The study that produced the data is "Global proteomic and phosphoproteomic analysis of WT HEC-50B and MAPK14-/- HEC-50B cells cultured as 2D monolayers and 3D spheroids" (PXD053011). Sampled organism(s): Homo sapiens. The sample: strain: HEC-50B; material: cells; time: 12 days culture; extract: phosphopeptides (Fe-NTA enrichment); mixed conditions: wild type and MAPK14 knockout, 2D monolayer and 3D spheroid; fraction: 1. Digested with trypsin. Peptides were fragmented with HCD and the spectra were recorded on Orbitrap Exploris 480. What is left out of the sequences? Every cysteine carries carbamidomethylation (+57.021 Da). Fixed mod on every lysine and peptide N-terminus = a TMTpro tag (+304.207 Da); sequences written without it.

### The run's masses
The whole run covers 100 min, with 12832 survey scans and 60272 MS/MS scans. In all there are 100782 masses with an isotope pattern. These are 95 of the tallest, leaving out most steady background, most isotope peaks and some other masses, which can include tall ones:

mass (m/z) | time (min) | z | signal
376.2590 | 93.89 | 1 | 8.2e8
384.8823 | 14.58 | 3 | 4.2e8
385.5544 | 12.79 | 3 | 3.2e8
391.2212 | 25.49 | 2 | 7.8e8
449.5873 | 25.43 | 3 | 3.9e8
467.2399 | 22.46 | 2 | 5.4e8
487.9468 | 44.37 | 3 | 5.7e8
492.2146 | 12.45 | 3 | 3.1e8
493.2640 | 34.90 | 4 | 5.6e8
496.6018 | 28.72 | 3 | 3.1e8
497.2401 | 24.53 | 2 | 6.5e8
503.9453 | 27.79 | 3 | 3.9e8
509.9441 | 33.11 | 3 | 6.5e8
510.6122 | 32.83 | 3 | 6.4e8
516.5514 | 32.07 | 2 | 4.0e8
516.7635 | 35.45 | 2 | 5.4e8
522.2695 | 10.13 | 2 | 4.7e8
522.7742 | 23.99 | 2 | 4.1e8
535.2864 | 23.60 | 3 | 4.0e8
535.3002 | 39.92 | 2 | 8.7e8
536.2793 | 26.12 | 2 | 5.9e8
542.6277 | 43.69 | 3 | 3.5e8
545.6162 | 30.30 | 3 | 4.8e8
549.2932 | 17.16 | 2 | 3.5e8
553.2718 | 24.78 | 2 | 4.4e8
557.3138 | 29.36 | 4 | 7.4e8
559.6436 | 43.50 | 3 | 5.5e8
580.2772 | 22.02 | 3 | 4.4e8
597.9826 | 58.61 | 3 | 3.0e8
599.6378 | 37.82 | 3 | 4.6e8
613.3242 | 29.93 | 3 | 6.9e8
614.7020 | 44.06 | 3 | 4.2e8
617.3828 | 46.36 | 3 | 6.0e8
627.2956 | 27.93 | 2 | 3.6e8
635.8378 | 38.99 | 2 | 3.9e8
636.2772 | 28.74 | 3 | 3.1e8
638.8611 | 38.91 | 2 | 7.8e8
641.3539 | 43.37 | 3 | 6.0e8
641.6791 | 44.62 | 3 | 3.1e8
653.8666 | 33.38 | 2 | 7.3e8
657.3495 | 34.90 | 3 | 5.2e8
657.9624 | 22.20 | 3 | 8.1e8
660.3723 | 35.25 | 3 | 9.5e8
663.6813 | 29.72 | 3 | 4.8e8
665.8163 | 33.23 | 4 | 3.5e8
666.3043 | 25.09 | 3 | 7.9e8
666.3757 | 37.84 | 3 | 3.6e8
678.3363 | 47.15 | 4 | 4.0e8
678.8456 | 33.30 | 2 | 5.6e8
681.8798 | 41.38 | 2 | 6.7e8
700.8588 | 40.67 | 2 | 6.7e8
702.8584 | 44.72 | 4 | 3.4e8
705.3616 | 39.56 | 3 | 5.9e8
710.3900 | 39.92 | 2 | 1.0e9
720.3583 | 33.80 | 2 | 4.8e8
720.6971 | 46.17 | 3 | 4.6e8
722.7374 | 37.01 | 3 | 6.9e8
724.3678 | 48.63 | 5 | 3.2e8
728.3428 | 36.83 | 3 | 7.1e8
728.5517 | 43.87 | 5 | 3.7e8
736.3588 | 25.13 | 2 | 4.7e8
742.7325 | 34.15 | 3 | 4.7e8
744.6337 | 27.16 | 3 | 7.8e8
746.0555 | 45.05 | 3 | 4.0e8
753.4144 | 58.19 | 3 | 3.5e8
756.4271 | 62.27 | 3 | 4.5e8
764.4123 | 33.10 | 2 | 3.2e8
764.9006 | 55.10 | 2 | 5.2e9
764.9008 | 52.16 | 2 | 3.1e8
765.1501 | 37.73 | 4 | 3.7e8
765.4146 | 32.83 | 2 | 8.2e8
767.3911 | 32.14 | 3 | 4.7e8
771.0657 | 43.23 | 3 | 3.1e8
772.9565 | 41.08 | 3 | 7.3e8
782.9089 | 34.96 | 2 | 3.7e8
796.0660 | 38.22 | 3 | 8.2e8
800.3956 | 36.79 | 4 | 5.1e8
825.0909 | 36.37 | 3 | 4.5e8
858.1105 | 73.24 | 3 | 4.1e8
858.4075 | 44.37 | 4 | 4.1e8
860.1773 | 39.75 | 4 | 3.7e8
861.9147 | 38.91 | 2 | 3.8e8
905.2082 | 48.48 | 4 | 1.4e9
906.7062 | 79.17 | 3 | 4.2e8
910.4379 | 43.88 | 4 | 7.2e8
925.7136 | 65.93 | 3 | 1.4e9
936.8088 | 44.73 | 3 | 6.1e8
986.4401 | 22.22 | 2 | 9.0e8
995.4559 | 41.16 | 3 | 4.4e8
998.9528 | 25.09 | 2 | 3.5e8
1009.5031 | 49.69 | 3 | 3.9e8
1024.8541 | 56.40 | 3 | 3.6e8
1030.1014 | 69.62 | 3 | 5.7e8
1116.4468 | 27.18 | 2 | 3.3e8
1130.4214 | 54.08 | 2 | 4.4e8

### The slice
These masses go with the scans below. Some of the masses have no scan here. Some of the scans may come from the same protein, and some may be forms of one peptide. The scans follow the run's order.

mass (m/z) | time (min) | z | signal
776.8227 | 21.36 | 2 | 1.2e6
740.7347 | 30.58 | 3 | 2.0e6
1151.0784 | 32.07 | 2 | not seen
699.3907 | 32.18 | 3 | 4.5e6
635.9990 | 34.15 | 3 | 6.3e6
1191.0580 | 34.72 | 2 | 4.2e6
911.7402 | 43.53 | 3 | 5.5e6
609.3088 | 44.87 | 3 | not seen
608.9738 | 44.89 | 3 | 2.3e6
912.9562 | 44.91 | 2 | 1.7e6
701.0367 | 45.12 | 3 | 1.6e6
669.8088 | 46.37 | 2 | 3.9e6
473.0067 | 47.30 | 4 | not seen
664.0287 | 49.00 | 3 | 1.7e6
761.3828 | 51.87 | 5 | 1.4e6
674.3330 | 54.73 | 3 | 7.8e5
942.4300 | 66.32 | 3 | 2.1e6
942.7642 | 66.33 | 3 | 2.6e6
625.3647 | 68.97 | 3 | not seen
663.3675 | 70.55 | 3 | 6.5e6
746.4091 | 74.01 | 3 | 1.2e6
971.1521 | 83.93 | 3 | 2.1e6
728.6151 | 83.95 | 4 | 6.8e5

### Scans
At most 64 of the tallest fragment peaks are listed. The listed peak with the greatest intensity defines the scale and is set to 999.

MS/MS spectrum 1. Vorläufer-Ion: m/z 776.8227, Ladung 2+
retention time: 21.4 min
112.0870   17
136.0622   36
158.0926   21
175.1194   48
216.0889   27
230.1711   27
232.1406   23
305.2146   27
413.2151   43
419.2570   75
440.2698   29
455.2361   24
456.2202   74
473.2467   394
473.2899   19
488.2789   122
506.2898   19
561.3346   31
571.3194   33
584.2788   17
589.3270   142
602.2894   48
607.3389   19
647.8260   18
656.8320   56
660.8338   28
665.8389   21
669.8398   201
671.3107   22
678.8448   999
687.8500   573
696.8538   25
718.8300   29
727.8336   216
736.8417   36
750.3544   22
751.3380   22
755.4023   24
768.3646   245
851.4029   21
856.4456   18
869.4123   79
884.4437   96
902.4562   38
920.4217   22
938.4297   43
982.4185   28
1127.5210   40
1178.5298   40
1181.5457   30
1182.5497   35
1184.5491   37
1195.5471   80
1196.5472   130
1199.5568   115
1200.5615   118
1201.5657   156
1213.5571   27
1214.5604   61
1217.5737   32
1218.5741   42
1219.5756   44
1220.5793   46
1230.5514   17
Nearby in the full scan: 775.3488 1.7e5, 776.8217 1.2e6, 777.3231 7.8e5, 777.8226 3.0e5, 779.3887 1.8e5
Assignment: NS[+79.9663]TPS[+79.9663]EPGSGR (leaning, 70%); else NST[+79.9663]PS[+79.9663]EPGSGR (doubtful, 25%)
The site of the modification is ambiguous.
From: Hepatoma-derived growth factor (HDGF, P51858)
Peak labels under the best match:
473.25  y5
768.36  y8-H3PO4
727.83  prec-H3PO4(2+)
589.33  b3-H3PO4
488.28  b2-H3PO4
869.41  y9-H3PO4
419.26  b1
456.22  y5-NH3
175.12  y1
602.29  y6
982.42  b6-H3PO4
305.21  tag ion
455.24  y5-H2O
232.14  y2
671.31  y7-H3PO4
158.09  y1-NH3
584.28  y6-H2O
112.09  imm. R-NH3

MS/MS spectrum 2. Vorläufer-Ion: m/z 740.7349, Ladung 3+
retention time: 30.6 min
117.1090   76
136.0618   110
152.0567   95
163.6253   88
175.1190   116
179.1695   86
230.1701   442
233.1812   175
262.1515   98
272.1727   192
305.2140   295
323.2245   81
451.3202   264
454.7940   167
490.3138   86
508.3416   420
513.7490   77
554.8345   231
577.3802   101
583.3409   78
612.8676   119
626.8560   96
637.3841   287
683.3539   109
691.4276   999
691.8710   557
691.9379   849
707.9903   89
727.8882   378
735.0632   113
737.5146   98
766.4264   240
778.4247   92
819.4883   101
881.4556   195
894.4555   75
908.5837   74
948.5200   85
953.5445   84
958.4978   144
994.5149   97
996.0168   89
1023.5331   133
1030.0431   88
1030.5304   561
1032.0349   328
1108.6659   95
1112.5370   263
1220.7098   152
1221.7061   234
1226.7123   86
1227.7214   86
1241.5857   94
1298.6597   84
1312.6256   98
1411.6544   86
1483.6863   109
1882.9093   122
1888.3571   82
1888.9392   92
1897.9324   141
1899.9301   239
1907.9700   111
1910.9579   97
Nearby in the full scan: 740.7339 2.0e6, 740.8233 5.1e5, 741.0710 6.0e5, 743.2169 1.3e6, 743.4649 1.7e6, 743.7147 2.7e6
Assignment: KGNAEGSSDEEGK (confident, 99%)
From: Hepatoma-derived growth factor (HDGF, P51858)
Peak labels:
508.34  y2
727.89  b9(2+)
305.21  tag ion
637.38  y3
451.32  y1
1112.54  y8
766.43  y4
554.83  b5(2+)
881.46  y5
454.79  b3(2+)
735.06  prec-NH3(3+)
1483.69  y12
737.51  b1
1312.63  y10
626.86  b7(2+)
1108.67  b5
1241.59  y9
490.31  b4(2+)
583.34  b6(2+)
908.58  b3

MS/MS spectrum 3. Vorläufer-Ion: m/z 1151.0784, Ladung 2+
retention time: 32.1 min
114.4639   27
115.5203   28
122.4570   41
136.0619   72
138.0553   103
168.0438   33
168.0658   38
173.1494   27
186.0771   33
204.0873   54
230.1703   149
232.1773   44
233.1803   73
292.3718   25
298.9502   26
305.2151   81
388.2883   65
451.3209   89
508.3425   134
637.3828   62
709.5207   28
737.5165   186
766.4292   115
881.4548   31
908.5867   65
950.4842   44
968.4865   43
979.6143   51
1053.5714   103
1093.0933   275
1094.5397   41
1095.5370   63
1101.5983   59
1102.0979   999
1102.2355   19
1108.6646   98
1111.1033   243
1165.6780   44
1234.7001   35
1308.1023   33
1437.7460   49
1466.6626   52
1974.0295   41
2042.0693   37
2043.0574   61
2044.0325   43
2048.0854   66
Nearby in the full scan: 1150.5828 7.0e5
Assignment: KGNAEGS[+79.9663]SDEEGK as its M+1 isotope (fairly confident, 85%); else KGNAEGSS[+79.9663]DEEGK as its M+1 isotope (doubtful, 15%)
The site of the modification is ambiguous.
From: Hepatoma-derived growth factor (HDGF, P51858)
Peak labels under the best match:
1102.10  prec-H3PO4(2+) isotope
737.52  b1
508.34  y2
766.43  y4
1108.66  b5
451.32  y1
305.22  tag ion
908.59  b3
1095.54  y8-H3PO4 isotope
637.38  y3
1101.60  prec-H3PO4(2+)
979.61  b4
1165.68  b6
950.48  y6-H2O
968.49  y6
1094.54  y8-H3PO4
1234.70  b7-H3PO4
881.45  y5
709.52  a1

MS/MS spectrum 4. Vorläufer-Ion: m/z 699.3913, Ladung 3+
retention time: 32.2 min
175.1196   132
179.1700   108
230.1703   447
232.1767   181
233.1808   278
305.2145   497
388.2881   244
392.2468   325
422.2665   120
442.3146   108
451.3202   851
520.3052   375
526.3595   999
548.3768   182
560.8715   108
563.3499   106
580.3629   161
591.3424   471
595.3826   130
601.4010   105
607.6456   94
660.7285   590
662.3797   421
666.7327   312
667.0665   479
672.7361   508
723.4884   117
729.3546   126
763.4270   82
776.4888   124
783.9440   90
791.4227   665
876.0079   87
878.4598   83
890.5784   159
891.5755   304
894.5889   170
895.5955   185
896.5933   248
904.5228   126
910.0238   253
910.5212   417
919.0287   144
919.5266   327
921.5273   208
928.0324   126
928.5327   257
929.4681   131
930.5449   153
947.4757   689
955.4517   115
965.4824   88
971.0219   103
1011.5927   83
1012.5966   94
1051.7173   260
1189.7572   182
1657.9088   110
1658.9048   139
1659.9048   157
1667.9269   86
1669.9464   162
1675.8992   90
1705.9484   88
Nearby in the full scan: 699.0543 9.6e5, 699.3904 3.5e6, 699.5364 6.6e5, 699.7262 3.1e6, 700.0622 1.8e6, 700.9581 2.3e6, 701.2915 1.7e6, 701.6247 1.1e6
Assignment: SQAAESS[+79.9663]PAKK (confident, 99%)
From: RalBP1-associated Eps domain-containing protein 2 (REPS2, Q8NFH8)
Peak labels:
526.36  y4(2+)
451.32  y1
947.48  b7-H3PO4
791.42  b5
305.21  tag ion
667.07  prec-H3PO4(3+) isotope
591.34  b3
662.38  b4
520.31  b2
392.25  b1
666.73  prec-H3PO4(3+)
1051.72  y4
442.31  y2(2+)
560.87  y5-H3PO4(2+)
563.35  a3
601.40  int(PAK)
878.46  b6
763.43  a5

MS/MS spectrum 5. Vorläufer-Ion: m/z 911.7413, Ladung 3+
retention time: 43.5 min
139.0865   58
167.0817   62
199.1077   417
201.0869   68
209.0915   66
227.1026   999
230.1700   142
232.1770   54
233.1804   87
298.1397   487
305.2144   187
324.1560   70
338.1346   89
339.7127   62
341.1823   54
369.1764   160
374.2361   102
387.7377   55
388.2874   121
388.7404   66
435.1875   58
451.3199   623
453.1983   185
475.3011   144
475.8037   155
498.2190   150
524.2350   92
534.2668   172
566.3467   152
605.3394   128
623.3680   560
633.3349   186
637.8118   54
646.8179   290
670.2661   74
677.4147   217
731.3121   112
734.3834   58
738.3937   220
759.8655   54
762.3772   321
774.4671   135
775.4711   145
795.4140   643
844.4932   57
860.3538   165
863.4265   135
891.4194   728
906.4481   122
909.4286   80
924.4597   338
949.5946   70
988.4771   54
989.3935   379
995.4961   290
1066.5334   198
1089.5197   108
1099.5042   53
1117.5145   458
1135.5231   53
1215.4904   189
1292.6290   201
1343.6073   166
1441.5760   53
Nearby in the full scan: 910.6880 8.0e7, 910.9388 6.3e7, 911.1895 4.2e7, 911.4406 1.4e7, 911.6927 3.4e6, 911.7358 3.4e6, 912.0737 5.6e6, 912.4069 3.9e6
Assignment: S[+79.9663]CVEEPEPEPEAAEGDGDK (confident, 99%)
From: Hepatoma-derived growth factor (HDGF, P51858)
Peak labels:
227.10  int(EP)
891.42  b5-H3PO4
795.41  y5
451.32  y1
623.37  y3
298.14  int(PEA)
1117.51  b7-H3PO4
199.11  int(EP-CO)
989.39  b5
924.46  y6
762.38  b4-H3PO4
995.50  y7
646.82  y10(2+)
738.39  y4
1292.63  y10
1066.53  y8
1215.49  b7
305.21  tag ion
633.33  b3-H3PO4
453.20  int(EPEP)
534.27  b2-H3PO4
1343.61  b9-H3PO4
860.35  b4
369.18  int(PEAA)
566.35  y2
498.22  int(PEAAE)
906.45  y6-H2O
731.31  b3
524.24  int(PEPEA)
324.16  int(PEP)
201.09  int(EA)
209.09  int(EP-H2O)
988.48  b6-H3PO4
759.87  y12(2+)
637.81  y10-H2O(2+)
1441.58  b9

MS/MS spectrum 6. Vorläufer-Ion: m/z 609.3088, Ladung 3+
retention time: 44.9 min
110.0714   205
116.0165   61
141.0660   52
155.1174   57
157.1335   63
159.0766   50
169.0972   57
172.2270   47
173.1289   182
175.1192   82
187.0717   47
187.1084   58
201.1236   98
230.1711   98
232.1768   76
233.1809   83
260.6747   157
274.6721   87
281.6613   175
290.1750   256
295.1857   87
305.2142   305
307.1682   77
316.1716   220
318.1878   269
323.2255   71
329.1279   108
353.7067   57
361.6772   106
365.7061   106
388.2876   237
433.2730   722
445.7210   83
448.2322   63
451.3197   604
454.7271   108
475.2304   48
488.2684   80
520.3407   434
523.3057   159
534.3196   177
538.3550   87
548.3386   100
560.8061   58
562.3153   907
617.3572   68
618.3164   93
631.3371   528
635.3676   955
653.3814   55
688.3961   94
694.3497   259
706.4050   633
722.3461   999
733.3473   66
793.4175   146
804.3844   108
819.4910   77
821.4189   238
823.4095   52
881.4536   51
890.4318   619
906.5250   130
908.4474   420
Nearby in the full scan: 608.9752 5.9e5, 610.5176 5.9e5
Assignment: QECVSLADS[+79.9663]K as its M+1 isotope (confident, 99%)
From: E3 ubiquitin-protein ligase DTX3L (DTX3L, Q8TDB6)
Peak labels:
722.35  b3
635.37  y3-H3PO4
562.32  b2
433.27  b1
706.41  y4-H3PO4
890.43  b5-H2O
451.32  y1
520.34  y2-H3PO4
908.45  b5
305.21  tag ion
318.19  y3-H3PO4(2+)
694.35  a3
821.42  b4
173.13  int(SL-CO)
534.32  a2
260.67  y2-H3PO4(2+)
793.42  a4
906.53  y6-H3PO4
804.38  y4
201.12  int(SL)
618.32  y2
819.49  y5-H3PO4
733.35  y3
187.11  int(VS)
353.71  y4-H3PO4(2+)
169.10  int(VS-H2O)
159.08  int(AD-CO)
187.07  int(AD)

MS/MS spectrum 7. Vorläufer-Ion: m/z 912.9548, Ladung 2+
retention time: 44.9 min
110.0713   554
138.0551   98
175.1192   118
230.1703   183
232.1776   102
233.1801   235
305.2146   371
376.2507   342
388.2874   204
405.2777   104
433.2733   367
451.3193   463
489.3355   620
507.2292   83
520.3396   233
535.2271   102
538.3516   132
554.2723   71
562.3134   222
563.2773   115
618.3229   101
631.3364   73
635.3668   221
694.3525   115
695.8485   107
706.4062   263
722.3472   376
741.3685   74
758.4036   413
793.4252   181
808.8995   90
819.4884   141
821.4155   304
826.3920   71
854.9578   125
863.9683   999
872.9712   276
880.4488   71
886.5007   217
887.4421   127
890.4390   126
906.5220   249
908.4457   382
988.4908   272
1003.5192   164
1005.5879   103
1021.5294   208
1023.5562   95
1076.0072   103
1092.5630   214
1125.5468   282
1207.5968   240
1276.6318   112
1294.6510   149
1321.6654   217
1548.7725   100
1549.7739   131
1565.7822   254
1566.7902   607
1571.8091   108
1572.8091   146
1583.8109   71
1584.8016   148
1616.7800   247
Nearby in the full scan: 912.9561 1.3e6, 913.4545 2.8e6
Assignment: QECVSLADS[+79.9663]K (confident, 99%)
From: E3 ubiquitin-protein ligase DTX3L (DTX3L, Q8TDB6)
Peak labels:
863.97  prec-H3PO4(2+)
451.32  y1
908.45  b5
722.35  b3
305.21  tag ion
433.27  b1
821.42  b4
706.41  y4-H3PO4
906.52  y6-H3PO4
1207.60  b8
520.34  y2-H3PO4
562.31  b2
635.37  y3-H3PO4
1092.56  b7
1021.53  b6
793.43  a4
1003.52  b6-H2O
1294.65  y9-H3PO4
819.49  y5-H3PO4
890.44  b5-H2O
694.35  a3
405.28  a1
1005.59  y7-H3PO4
618.32  y2
880.45  a5

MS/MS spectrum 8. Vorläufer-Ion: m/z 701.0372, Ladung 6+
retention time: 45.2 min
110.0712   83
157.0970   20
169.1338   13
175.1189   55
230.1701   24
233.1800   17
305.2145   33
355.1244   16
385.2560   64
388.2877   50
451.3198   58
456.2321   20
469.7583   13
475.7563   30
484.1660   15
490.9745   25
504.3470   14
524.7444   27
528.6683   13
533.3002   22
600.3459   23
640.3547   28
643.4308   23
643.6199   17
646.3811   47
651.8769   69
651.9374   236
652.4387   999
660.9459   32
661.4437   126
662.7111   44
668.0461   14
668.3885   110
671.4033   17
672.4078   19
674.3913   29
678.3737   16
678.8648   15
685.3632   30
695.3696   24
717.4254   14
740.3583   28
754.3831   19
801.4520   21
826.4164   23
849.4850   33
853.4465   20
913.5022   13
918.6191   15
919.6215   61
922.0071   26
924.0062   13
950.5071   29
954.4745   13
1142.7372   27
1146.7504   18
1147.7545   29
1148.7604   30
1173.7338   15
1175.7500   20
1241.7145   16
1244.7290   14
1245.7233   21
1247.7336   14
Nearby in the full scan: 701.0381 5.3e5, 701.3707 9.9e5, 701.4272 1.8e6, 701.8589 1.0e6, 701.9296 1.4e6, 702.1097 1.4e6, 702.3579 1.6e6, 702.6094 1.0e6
Assignment: KKGEDLVGSLNGGHANVHPS[+79.9663]QEQGEALSGHR (leaning, 70%); else KKGEDLVGS[+79.9663]LNGGHANVHPSQEQGEALSGHR (doubtful, 20%)
The site of the modification is ambiguous.
From: UV radiation resistance-associated gene protein (UVRAG, Q9P2Y5)
Peak labels under the best match:
110.07  imm. H
175.12  y1
305.21  tag ion
640.35  y6
490.97  b5(3+)
826.42  y8
1245.72  b16(2+)
456.23  y4
954.47  y9
528.67  b6(3+)

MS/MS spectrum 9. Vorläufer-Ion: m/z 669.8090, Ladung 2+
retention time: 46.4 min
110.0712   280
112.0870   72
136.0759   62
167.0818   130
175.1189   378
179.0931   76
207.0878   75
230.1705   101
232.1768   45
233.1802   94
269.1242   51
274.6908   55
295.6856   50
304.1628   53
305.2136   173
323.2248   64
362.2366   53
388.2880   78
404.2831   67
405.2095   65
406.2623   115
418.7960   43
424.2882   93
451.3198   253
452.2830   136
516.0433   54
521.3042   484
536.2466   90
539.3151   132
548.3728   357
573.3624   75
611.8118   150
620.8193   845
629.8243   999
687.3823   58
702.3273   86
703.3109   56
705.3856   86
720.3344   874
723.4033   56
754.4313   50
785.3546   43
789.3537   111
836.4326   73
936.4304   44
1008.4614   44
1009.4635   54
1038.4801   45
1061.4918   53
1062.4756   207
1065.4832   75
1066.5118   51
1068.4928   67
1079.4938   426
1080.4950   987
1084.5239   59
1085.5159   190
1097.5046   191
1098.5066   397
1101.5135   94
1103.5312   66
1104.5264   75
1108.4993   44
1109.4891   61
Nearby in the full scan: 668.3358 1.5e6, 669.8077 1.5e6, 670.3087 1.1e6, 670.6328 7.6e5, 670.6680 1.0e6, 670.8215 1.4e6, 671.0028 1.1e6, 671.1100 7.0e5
Assignment: FS[+79.9663]PSMTER (confident, 98%)
From: E3 ubiquitin-protein ligase DTX3L (DTX3L, Q8TDB6)
Peak labels:
720.33  y6
620.82  prec-H3PO4(2+)
521.30  b2-H3PO4
175.12  y1
305.21  tag ion
452.28  b1
789.35  y7-H3PO4
424.29  a1
536.25  y4
702.33  y6-H2O
705.39  b4-H3PO4
836.43  b5-H3PO4
112.09  imm. R-NH3
405.21  y3
703.31  y6-NH3
304.16  y2
1066.51  b7-H3PO4
785.35  b4-H2O

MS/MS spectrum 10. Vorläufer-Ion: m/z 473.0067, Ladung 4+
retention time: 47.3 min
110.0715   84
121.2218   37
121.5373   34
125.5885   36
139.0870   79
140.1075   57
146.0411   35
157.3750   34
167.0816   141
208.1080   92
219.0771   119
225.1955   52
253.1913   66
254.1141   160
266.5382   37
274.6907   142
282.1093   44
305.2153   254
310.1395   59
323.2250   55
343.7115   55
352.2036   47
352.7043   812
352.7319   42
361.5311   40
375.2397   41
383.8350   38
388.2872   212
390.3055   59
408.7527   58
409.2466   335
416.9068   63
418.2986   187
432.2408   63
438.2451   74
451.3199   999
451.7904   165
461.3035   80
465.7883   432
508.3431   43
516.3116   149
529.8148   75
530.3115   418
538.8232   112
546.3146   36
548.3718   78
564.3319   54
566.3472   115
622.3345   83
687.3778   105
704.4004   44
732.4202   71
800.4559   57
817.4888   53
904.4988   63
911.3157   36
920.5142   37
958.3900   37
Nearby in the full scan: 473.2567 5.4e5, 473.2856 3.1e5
Assignment: RAGDLLEDS[+79.9663]PK (confident, 99%)
From: Hepatoma-derived growth factor (HDGF, P51858)
Peak labels:
451.32  y1
352.70  b4(2+)
465.79  b6(2+)
530.31  b7(2+)
409.25  b5(2+)
305.22  tag ion
274.69  y2(2+)
687.38  b4-NH3
622.33  b9-H3PO4(2+)
548.37  y2
732.42  y4-H3PO4
800.46  b5-NH3
817.49  b5
704.40  b4

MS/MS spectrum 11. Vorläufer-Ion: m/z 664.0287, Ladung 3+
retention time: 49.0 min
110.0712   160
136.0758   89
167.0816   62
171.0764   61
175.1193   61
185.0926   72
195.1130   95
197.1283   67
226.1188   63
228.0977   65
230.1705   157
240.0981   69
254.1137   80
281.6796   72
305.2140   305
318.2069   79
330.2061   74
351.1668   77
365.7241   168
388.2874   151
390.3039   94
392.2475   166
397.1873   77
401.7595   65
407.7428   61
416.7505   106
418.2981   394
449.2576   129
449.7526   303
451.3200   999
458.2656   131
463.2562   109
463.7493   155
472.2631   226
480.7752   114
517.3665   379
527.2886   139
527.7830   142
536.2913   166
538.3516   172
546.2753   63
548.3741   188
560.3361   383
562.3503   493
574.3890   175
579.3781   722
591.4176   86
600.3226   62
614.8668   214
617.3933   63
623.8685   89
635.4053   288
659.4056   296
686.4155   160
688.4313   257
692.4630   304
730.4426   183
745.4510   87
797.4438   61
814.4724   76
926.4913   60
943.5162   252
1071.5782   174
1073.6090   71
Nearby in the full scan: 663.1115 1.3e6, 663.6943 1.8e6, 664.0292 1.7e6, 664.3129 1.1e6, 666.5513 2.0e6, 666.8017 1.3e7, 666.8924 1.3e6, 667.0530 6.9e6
Assignment: IVGNGS[+79.9663]EQQLQK as its M+1 isotope (confident, 99%)
From: Rab GTPase-activating protein 1 (RABGAP1, Q9Y3P9)
Peak labels:
451.32  y1
579.38  y2
562.35  y2-NH3
418.30  b1
517.37  b2
305.21  tag ion
692.46  y3
688.43  b4
943.52  b7-H3PO4
574.39  b3
1071.58  b8-H3PO4
390.30  a1
745.45  b5
814.47  b6-H3PO4
281.68  y2-NH3(2+)

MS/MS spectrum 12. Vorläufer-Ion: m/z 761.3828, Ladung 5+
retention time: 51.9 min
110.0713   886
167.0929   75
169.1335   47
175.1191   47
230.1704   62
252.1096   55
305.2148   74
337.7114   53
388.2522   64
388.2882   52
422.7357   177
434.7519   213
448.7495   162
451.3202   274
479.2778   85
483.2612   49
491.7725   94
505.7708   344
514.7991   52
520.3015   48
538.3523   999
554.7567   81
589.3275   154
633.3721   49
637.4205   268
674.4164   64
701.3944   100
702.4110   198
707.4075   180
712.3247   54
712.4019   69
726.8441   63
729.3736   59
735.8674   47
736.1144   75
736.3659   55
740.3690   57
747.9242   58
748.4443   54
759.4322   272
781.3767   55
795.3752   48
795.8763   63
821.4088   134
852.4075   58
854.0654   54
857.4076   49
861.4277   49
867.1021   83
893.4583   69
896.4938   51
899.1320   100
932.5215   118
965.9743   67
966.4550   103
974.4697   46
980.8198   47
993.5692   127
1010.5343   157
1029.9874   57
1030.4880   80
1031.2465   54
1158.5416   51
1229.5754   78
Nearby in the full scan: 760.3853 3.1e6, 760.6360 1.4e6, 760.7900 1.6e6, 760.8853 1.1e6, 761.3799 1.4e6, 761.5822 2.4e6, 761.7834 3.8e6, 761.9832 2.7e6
Assignment: TNS[+79.9663]IGHNPPHWGAERPFYNHLGGNQVSK (leaning, 70%); else T[+79.9663]NSIGHNPPHWGAERPFYNHLGGNQVSK (doubtful, 20%)
The site of the modification is ambiguous.
From: Adenylate cyclase type 5 (ADCY5, O95622)
Peak labels under the best match:
538.35  y2
110.07  imm. H
505.77  b7-H3PO4(2+)
451.32  y1
759.43  b5-H3PO4
637.42  y3
702.41  b4-H3PO4
448.75  b6-H3PO4(2+)
1010.53  b7-H3PO4
589.33  b3-H3PO4
993.57  y7
899.13  y21(3+)
554.76  b7(2+)
305.21  tag ion
252.11  int(HN)
854.07  b19(3+)
896.49  b6-H3PO4
857.41  b5
520.30  b2

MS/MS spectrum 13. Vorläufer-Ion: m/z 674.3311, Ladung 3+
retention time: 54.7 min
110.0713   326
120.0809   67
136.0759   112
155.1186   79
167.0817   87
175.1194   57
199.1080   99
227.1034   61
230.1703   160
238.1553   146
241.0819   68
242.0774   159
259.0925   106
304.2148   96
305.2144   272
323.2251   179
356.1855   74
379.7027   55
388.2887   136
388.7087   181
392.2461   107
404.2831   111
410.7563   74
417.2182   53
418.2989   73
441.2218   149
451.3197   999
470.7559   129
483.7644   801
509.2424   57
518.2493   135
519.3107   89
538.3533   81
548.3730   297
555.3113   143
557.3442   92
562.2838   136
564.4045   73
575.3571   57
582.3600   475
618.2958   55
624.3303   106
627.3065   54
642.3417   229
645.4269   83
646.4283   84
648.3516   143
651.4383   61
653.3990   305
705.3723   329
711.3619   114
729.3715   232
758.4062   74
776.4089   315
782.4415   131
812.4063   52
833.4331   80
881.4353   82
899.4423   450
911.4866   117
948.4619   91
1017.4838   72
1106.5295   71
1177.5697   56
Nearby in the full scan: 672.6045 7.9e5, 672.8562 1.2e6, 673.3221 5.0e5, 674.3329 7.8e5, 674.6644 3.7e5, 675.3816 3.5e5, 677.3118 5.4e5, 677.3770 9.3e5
Assignment: SYSSTS[+79.9663]IEEAMK (tentative, 55%); else SYSST[+79.9663]SIEEAMK (doubtful, 30%); else SYSS[+79.9663]TSIEEAMK (doubtful, 15%)
The site of the modification is ambiguous.
From: RalBP1-associated Eps domain-containing protein 2 (REPS2, Q8NFH8)
Peak labels under the best match:
451.32  y1
582.36  y2
899.44  b6-H3PO4
653.40  y3
305.21  tag ion
729.37  b4
642.34  b3
555.31  b2
782.44  y4
911.49  y5
711.36  b4-H2O
136.08  imm. Y
392.25  b1
624.33  b3-H2O
812.41  b5-H2O

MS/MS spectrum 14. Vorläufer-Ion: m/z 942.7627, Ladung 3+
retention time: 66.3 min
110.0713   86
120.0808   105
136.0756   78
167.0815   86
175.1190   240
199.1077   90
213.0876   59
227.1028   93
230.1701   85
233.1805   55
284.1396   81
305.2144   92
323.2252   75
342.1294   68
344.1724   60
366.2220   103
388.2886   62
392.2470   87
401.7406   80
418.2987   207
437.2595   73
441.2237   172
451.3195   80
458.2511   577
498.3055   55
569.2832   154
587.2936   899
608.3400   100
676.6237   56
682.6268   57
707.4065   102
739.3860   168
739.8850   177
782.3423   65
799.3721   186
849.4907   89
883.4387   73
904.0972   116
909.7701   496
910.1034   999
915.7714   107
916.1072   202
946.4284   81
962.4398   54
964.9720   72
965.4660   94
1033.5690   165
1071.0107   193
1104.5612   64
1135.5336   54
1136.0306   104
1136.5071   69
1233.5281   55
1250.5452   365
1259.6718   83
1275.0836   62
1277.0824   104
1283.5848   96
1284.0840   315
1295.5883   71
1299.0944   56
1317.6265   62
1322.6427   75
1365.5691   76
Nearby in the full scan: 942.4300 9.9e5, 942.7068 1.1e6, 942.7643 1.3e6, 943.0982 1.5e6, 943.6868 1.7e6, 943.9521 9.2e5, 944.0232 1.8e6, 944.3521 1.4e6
Assignment: SFS[+79.9663]VERELQDNSSYPDEPWR as its M+1 isotope (fairly confident, 85%); else S[+79.9663]FSVERELQDNSSYPDEPWR as its M+1 isotope (doubtful, 15%)
The site of the modification is ambiguous.
From: RalBP1-associated Eps domain-containing protein 2 (REPS2, Q8NFH8)
Peak labels under the best match:
910.10  prec-H3PO4(3+) isotope
587.29  y4
458.25  y3
909.77  prec-H3PO4(3+)
1250.55  y10
175.12  y1
1071.01  b16-H3PO4(2+)
799.37  y6
739.89  b10-H3PO4(2+) isotope
441.22  y3-NH3
739.39  b10-H3PO4(2+)
569.28  y4-H2O
120.08  imm. F
1136.03  b17-H3PO4(2+) isotope
707.41  b4-H3PO4
608.34  b3-H3PO4
965.47  b14-H3PO4(2+) isotope
227.10  int(EP)
305.21  tag ion
199.11  int(EP-CO)
392.25  b1
284.14  int(PW)
946.43  y15(2+)
136.08  imm. Y
1365.57  y11
883.44  b13-H3PO4(2+)
964.97  b14-H3PO4(2+)
1136.51  y9
342.13  int(PDE)
782.34  y6-NH3
344.17  y2-NH3
213.09  int(PD)
1233.53  y10-NH3
962.44  y7
1135.53  b17-H3PO4(2+)

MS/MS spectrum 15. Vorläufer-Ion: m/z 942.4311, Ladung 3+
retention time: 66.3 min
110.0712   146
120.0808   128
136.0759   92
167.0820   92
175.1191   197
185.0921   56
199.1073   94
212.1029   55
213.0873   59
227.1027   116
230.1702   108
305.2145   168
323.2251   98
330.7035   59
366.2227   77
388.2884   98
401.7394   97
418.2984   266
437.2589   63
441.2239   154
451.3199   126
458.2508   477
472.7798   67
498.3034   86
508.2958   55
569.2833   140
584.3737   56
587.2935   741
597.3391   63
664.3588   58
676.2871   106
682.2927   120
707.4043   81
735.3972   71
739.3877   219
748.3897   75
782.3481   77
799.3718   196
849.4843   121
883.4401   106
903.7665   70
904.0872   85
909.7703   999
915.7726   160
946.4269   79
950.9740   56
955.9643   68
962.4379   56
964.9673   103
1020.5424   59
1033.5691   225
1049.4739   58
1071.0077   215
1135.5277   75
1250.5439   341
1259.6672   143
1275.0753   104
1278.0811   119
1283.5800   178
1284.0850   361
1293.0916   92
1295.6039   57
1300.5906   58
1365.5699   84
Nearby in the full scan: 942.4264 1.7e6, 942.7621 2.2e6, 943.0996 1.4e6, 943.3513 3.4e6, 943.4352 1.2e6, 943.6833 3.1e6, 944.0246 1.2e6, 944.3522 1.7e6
Assignment: S[+79.9663]FSVERELQDNSSYPDEPWR (leaning, 80%); else SFS[+79.9663]VERELQDNSSYPDEPWR (doubtful, 20%)
The site of the modification is ambiguous.
From: RalBP1-associated Eps domain-containing protein 2 (REPS2, Q8NFH8)
Peak labels under the best match:
909.77  prec-H3PO4(3+)
587.29  y4
458.25  y3
1250.54  y10
739.39  b10-H3PO4(2+)
1071.01  b16-H3PO4(2+)
175.12  y1
799.37  y6
305.21  tag ion
441.22  y3-NH3
569.28  y4-H2O
120.08  imm. F
227.10  int(EP)
883.44  b13-H3PO4(2+)
964.97  b14-H3PO4(2+)
199.11  int(EP-CO)
136.08  imm. Y
1365.57  y11
707.40  b4-H3PO4
946.43  y15(2+)
782.35  y6-NH3
1135.53  b17-H3PO4(2+)
213.09  int(PD)
1049.47  y8
962.44  y7
185.09  int(PD-CO)

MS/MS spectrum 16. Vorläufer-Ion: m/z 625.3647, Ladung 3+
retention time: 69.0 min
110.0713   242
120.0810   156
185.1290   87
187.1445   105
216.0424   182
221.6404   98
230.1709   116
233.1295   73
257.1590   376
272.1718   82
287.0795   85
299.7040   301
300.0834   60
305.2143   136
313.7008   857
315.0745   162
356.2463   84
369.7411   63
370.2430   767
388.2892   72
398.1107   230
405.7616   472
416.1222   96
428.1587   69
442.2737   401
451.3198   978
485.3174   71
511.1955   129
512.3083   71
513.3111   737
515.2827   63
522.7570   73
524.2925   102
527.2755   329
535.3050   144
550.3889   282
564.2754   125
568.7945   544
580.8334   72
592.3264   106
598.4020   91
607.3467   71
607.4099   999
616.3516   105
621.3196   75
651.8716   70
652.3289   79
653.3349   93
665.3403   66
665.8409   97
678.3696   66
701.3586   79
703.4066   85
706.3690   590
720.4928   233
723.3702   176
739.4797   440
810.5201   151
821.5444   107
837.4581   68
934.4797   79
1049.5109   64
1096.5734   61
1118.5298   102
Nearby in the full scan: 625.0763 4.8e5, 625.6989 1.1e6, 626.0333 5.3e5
Assignment: no peptide assigned

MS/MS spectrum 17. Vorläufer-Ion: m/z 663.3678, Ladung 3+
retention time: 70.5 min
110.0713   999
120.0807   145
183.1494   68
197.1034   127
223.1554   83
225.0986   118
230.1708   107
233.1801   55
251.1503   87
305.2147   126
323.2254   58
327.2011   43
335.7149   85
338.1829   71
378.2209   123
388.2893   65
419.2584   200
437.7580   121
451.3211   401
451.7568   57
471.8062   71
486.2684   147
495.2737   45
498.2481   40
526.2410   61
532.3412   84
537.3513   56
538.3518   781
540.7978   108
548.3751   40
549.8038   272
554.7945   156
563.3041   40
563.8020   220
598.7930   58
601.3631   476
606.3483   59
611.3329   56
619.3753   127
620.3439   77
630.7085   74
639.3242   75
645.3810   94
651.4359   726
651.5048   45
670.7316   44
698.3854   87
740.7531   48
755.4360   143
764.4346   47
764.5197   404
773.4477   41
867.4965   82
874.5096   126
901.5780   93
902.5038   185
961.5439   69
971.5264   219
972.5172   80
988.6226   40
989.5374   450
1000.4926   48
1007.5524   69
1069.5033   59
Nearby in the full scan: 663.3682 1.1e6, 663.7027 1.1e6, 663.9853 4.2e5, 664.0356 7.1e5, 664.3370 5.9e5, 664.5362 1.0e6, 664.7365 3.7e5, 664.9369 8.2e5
Assignment: NLS[+79.9663]PGFSHLLSK (confident, 99%)
From: M-phase phosphoprotein 9 (MPHOSPH9, Q99550)
Peak labels:
110.07  imm. H
538.35  y2
651.44  y3
601.36  b3-H3PO4
989.54  b7-H3PO4
764.52  y4
451.32  y1
563.80  b8-H3PO4(2+)
419.26  b1
902.50  b6-H3PO4
120.08  imm. F
755.44  b5-H3PO4
197.10  int(SH-CO)
305.21  tag ion
225.10  int(SH)
645.38  y9(2+)
901.58  y5
251.15  int(HL)
532.34  b2
223.16  int(HL-CO)
620.34  b9-H3PO4(2+)
639.32  int(PGFSHL)
630.71  prec-H3PO4(3+)
338.18  int(SHL)
526.24  int(PGFSH)
1069.50  b7-H2O

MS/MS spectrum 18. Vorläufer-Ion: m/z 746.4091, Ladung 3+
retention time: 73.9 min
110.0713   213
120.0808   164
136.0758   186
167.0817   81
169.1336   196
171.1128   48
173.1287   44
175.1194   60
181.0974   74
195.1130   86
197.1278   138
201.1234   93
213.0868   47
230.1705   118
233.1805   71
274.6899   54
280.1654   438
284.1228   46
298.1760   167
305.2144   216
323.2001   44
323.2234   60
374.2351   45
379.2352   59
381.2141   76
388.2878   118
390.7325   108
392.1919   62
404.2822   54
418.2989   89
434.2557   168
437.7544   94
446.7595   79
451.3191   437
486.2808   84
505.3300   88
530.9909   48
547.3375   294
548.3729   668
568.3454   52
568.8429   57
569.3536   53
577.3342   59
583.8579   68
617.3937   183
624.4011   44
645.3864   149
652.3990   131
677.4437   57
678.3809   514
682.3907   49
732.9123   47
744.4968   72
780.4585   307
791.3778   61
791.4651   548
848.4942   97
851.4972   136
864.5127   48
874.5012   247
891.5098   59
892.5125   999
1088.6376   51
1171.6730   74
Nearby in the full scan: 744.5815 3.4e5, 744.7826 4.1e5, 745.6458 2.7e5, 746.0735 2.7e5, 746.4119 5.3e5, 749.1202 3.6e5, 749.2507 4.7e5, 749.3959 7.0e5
Assignment: EIMLTPVTVAYS[+79.9663]PK (confident, 99%)
From: M-phase phosphoprotein 9 (MPHOSPH9, Q99550)
Peak labels:
892.51  b5
548.37  y2
791.47  b4
678.38  b3
280.17  int(TPV-H2O)
451.32  y1
780.46  y4-H3PO4
547.34  b2
874.50  b5-H2O
305.21  tag ion
169.13  int(PV-CO)
136.08  imm. Y
617.39  y3-H3PO4
434.26  b1
298.18  int(TPV)
197.13  int(PV)
851.50  y5-H3PO4
390.73  y4-H3PO4(2+)
201.12  int(VT)
1171.67  b8-H2O
274.69  y2(2+)
1088.64  b7
864.51  a5
171.11  int(VA)
173.13  int(VT-CO)

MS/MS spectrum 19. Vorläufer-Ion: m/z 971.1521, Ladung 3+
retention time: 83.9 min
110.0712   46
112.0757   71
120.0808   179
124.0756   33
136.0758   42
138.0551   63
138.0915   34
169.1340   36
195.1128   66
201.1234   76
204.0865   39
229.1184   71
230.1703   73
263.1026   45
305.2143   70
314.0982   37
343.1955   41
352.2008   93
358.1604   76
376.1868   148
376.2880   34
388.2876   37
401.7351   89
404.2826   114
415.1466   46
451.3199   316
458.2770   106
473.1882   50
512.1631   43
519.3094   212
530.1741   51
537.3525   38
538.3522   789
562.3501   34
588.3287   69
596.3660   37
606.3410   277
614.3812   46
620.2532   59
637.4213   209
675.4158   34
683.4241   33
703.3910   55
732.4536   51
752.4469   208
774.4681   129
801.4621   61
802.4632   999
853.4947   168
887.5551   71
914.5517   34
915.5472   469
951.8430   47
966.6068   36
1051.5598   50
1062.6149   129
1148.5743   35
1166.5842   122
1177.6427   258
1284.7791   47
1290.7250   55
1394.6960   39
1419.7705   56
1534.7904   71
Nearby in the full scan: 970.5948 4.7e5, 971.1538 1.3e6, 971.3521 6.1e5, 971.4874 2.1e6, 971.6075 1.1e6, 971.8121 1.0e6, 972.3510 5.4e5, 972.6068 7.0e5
Assignment: VDSPVIFDLEDLDS[+79.9663]ETDVSK (confident, 98%)
From: C-myc promoter-binding protein (DENND4A, Q7Z401)
Peak labels:
802.46  b5
538.35  y2
915.55  b6
451.32  y1
606.34  b3
1177.64  b8
519.31  b2
637.42  y3
752.45  y4
120.08  imm. F
853.49  y5
376.19  int(IFD)
1062.61  b7
774.47  a5
1166.58  y8-H3PO4
404.28  b1
201.12  int(DL-CO)
358.16  int(DLE)
887.56  a6
229.12  int(DL)
1534.79  b11
305.21  tag ion
588.33  b3-H2O
1419.77  b10
703.39  b4
1290.73  b9
1051.56  y7-H3PO4
473.19  int(DLED)
263.10  int(FD)
1394.70  y10-H3PO4
376.29  a1

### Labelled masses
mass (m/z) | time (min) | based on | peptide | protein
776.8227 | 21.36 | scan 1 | NS[+79.9663]TPS[+79.9663]EPGSGR (site uncertain) | HDGF
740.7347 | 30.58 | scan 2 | KGNAEGSSDEEGK | HDGF
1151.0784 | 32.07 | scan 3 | KGNAEGS[+79.9663]SDEEGK as its M+1 isotope (site uncertain) | HDGF
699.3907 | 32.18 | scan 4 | SQAAESS[+79.9663]PAKK | REPS2
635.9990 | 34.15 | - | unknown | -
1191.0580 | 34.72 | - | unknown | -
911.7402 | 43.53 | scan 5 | S[+79.9663]CVEEPEPEPEAAEGDGDK | HDGF
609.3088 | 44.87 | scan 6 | QECVSLADS[+79.9663]K as its M+1 isotope | DTX3L
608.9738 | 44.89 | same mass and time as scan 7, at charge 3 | QECVSLADS[+79.9663]K | DTX3L
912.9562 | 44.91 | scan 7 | QECVSLADS[+79.9663]K | DTX3L
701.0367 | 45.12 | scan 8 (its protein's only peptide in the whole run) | KKGEDLVGSLNGGHANVHPS[+79.9663]QEQGEALSGHR (site uncertain) | UVRAG (rests on one peptide)
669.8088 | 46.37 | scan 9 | FS[+79.9663]PSMTER | DTX3L
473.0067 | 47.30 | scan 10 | RAGDLLEDS[+79.9663]PK | HDGF
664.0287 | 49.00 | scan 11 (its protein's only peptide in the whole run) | IVGNGS[+79.9663]EQQLQK as its M+1 isotope | RABGAP1 (rests on one peptide)
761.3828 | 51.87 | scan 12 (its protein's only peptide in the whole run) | TNS[+79.9663]IGHNPPHWGAERPFYNHLGGNQVSK (site uncertain) | ADCY5 (rests on one peptide)
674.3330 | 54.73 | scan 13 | SYSSTS[+79.9663]IEEAMK (site uncertain) | REPS2
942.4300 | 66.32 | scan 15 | S[+79.9663]FSVERELQDNSSYPDEPWR (site uncertain) | REPS2
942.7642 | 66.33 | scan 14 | SFS[+79.9663]VERELQDNSSYPDEPWR as its M+1 isotope (site uncertain) | REPS2
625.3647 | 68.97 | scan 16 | unknown | -
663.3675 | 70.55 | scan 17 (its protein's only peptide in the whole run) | NLS[+79.9663]PGFSHLLSK | MPHOSPH9 (rests on one peptide)
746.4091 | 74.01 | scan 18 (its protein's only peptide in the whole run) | EIMLTPVTVAYS[+79.9663]PK | MPHOSPH9 (rests on one peptide)
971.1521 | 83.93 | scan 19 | VDSPVIFDLEDLDS[+79.9663]ETDVSK | DENND4A
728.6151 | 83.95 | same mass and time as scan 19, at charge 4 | VDSPVIFDLEDLDS[+79.9663]ETDVSK | DENND4A

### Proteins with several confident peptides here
- Scans 1, 2, 3, 5 and 10: 4 peptides of Hepatoma-derived growth factor (HDGF, P51858). These scans cover residues 107-138, 157-167 and 198-208 of its 240 residues.
- Scans 4, 13, 14 and 15: 3 peptides of RalBP1-associated Eps domain-containing protein 2 (REPS2, Q8NFH8). These scans cover residues 258-277, 461-472 and 544-554 of its 660 residues.
- Scans 6, 7 and 9: 2 peptides of E3 ubiquitin-protein ligase DTX3L (DTX3L, Q8TDB6). These scans cover residues 201-208 and 307-316 of its 740 residues.
- Scans 17 and 18: 2 peptides of M-phase phosphoprotein 9 (MPHOSPH9, Q99550). These scans cover residues 973-986 and 992-1003 of its 1183 residues.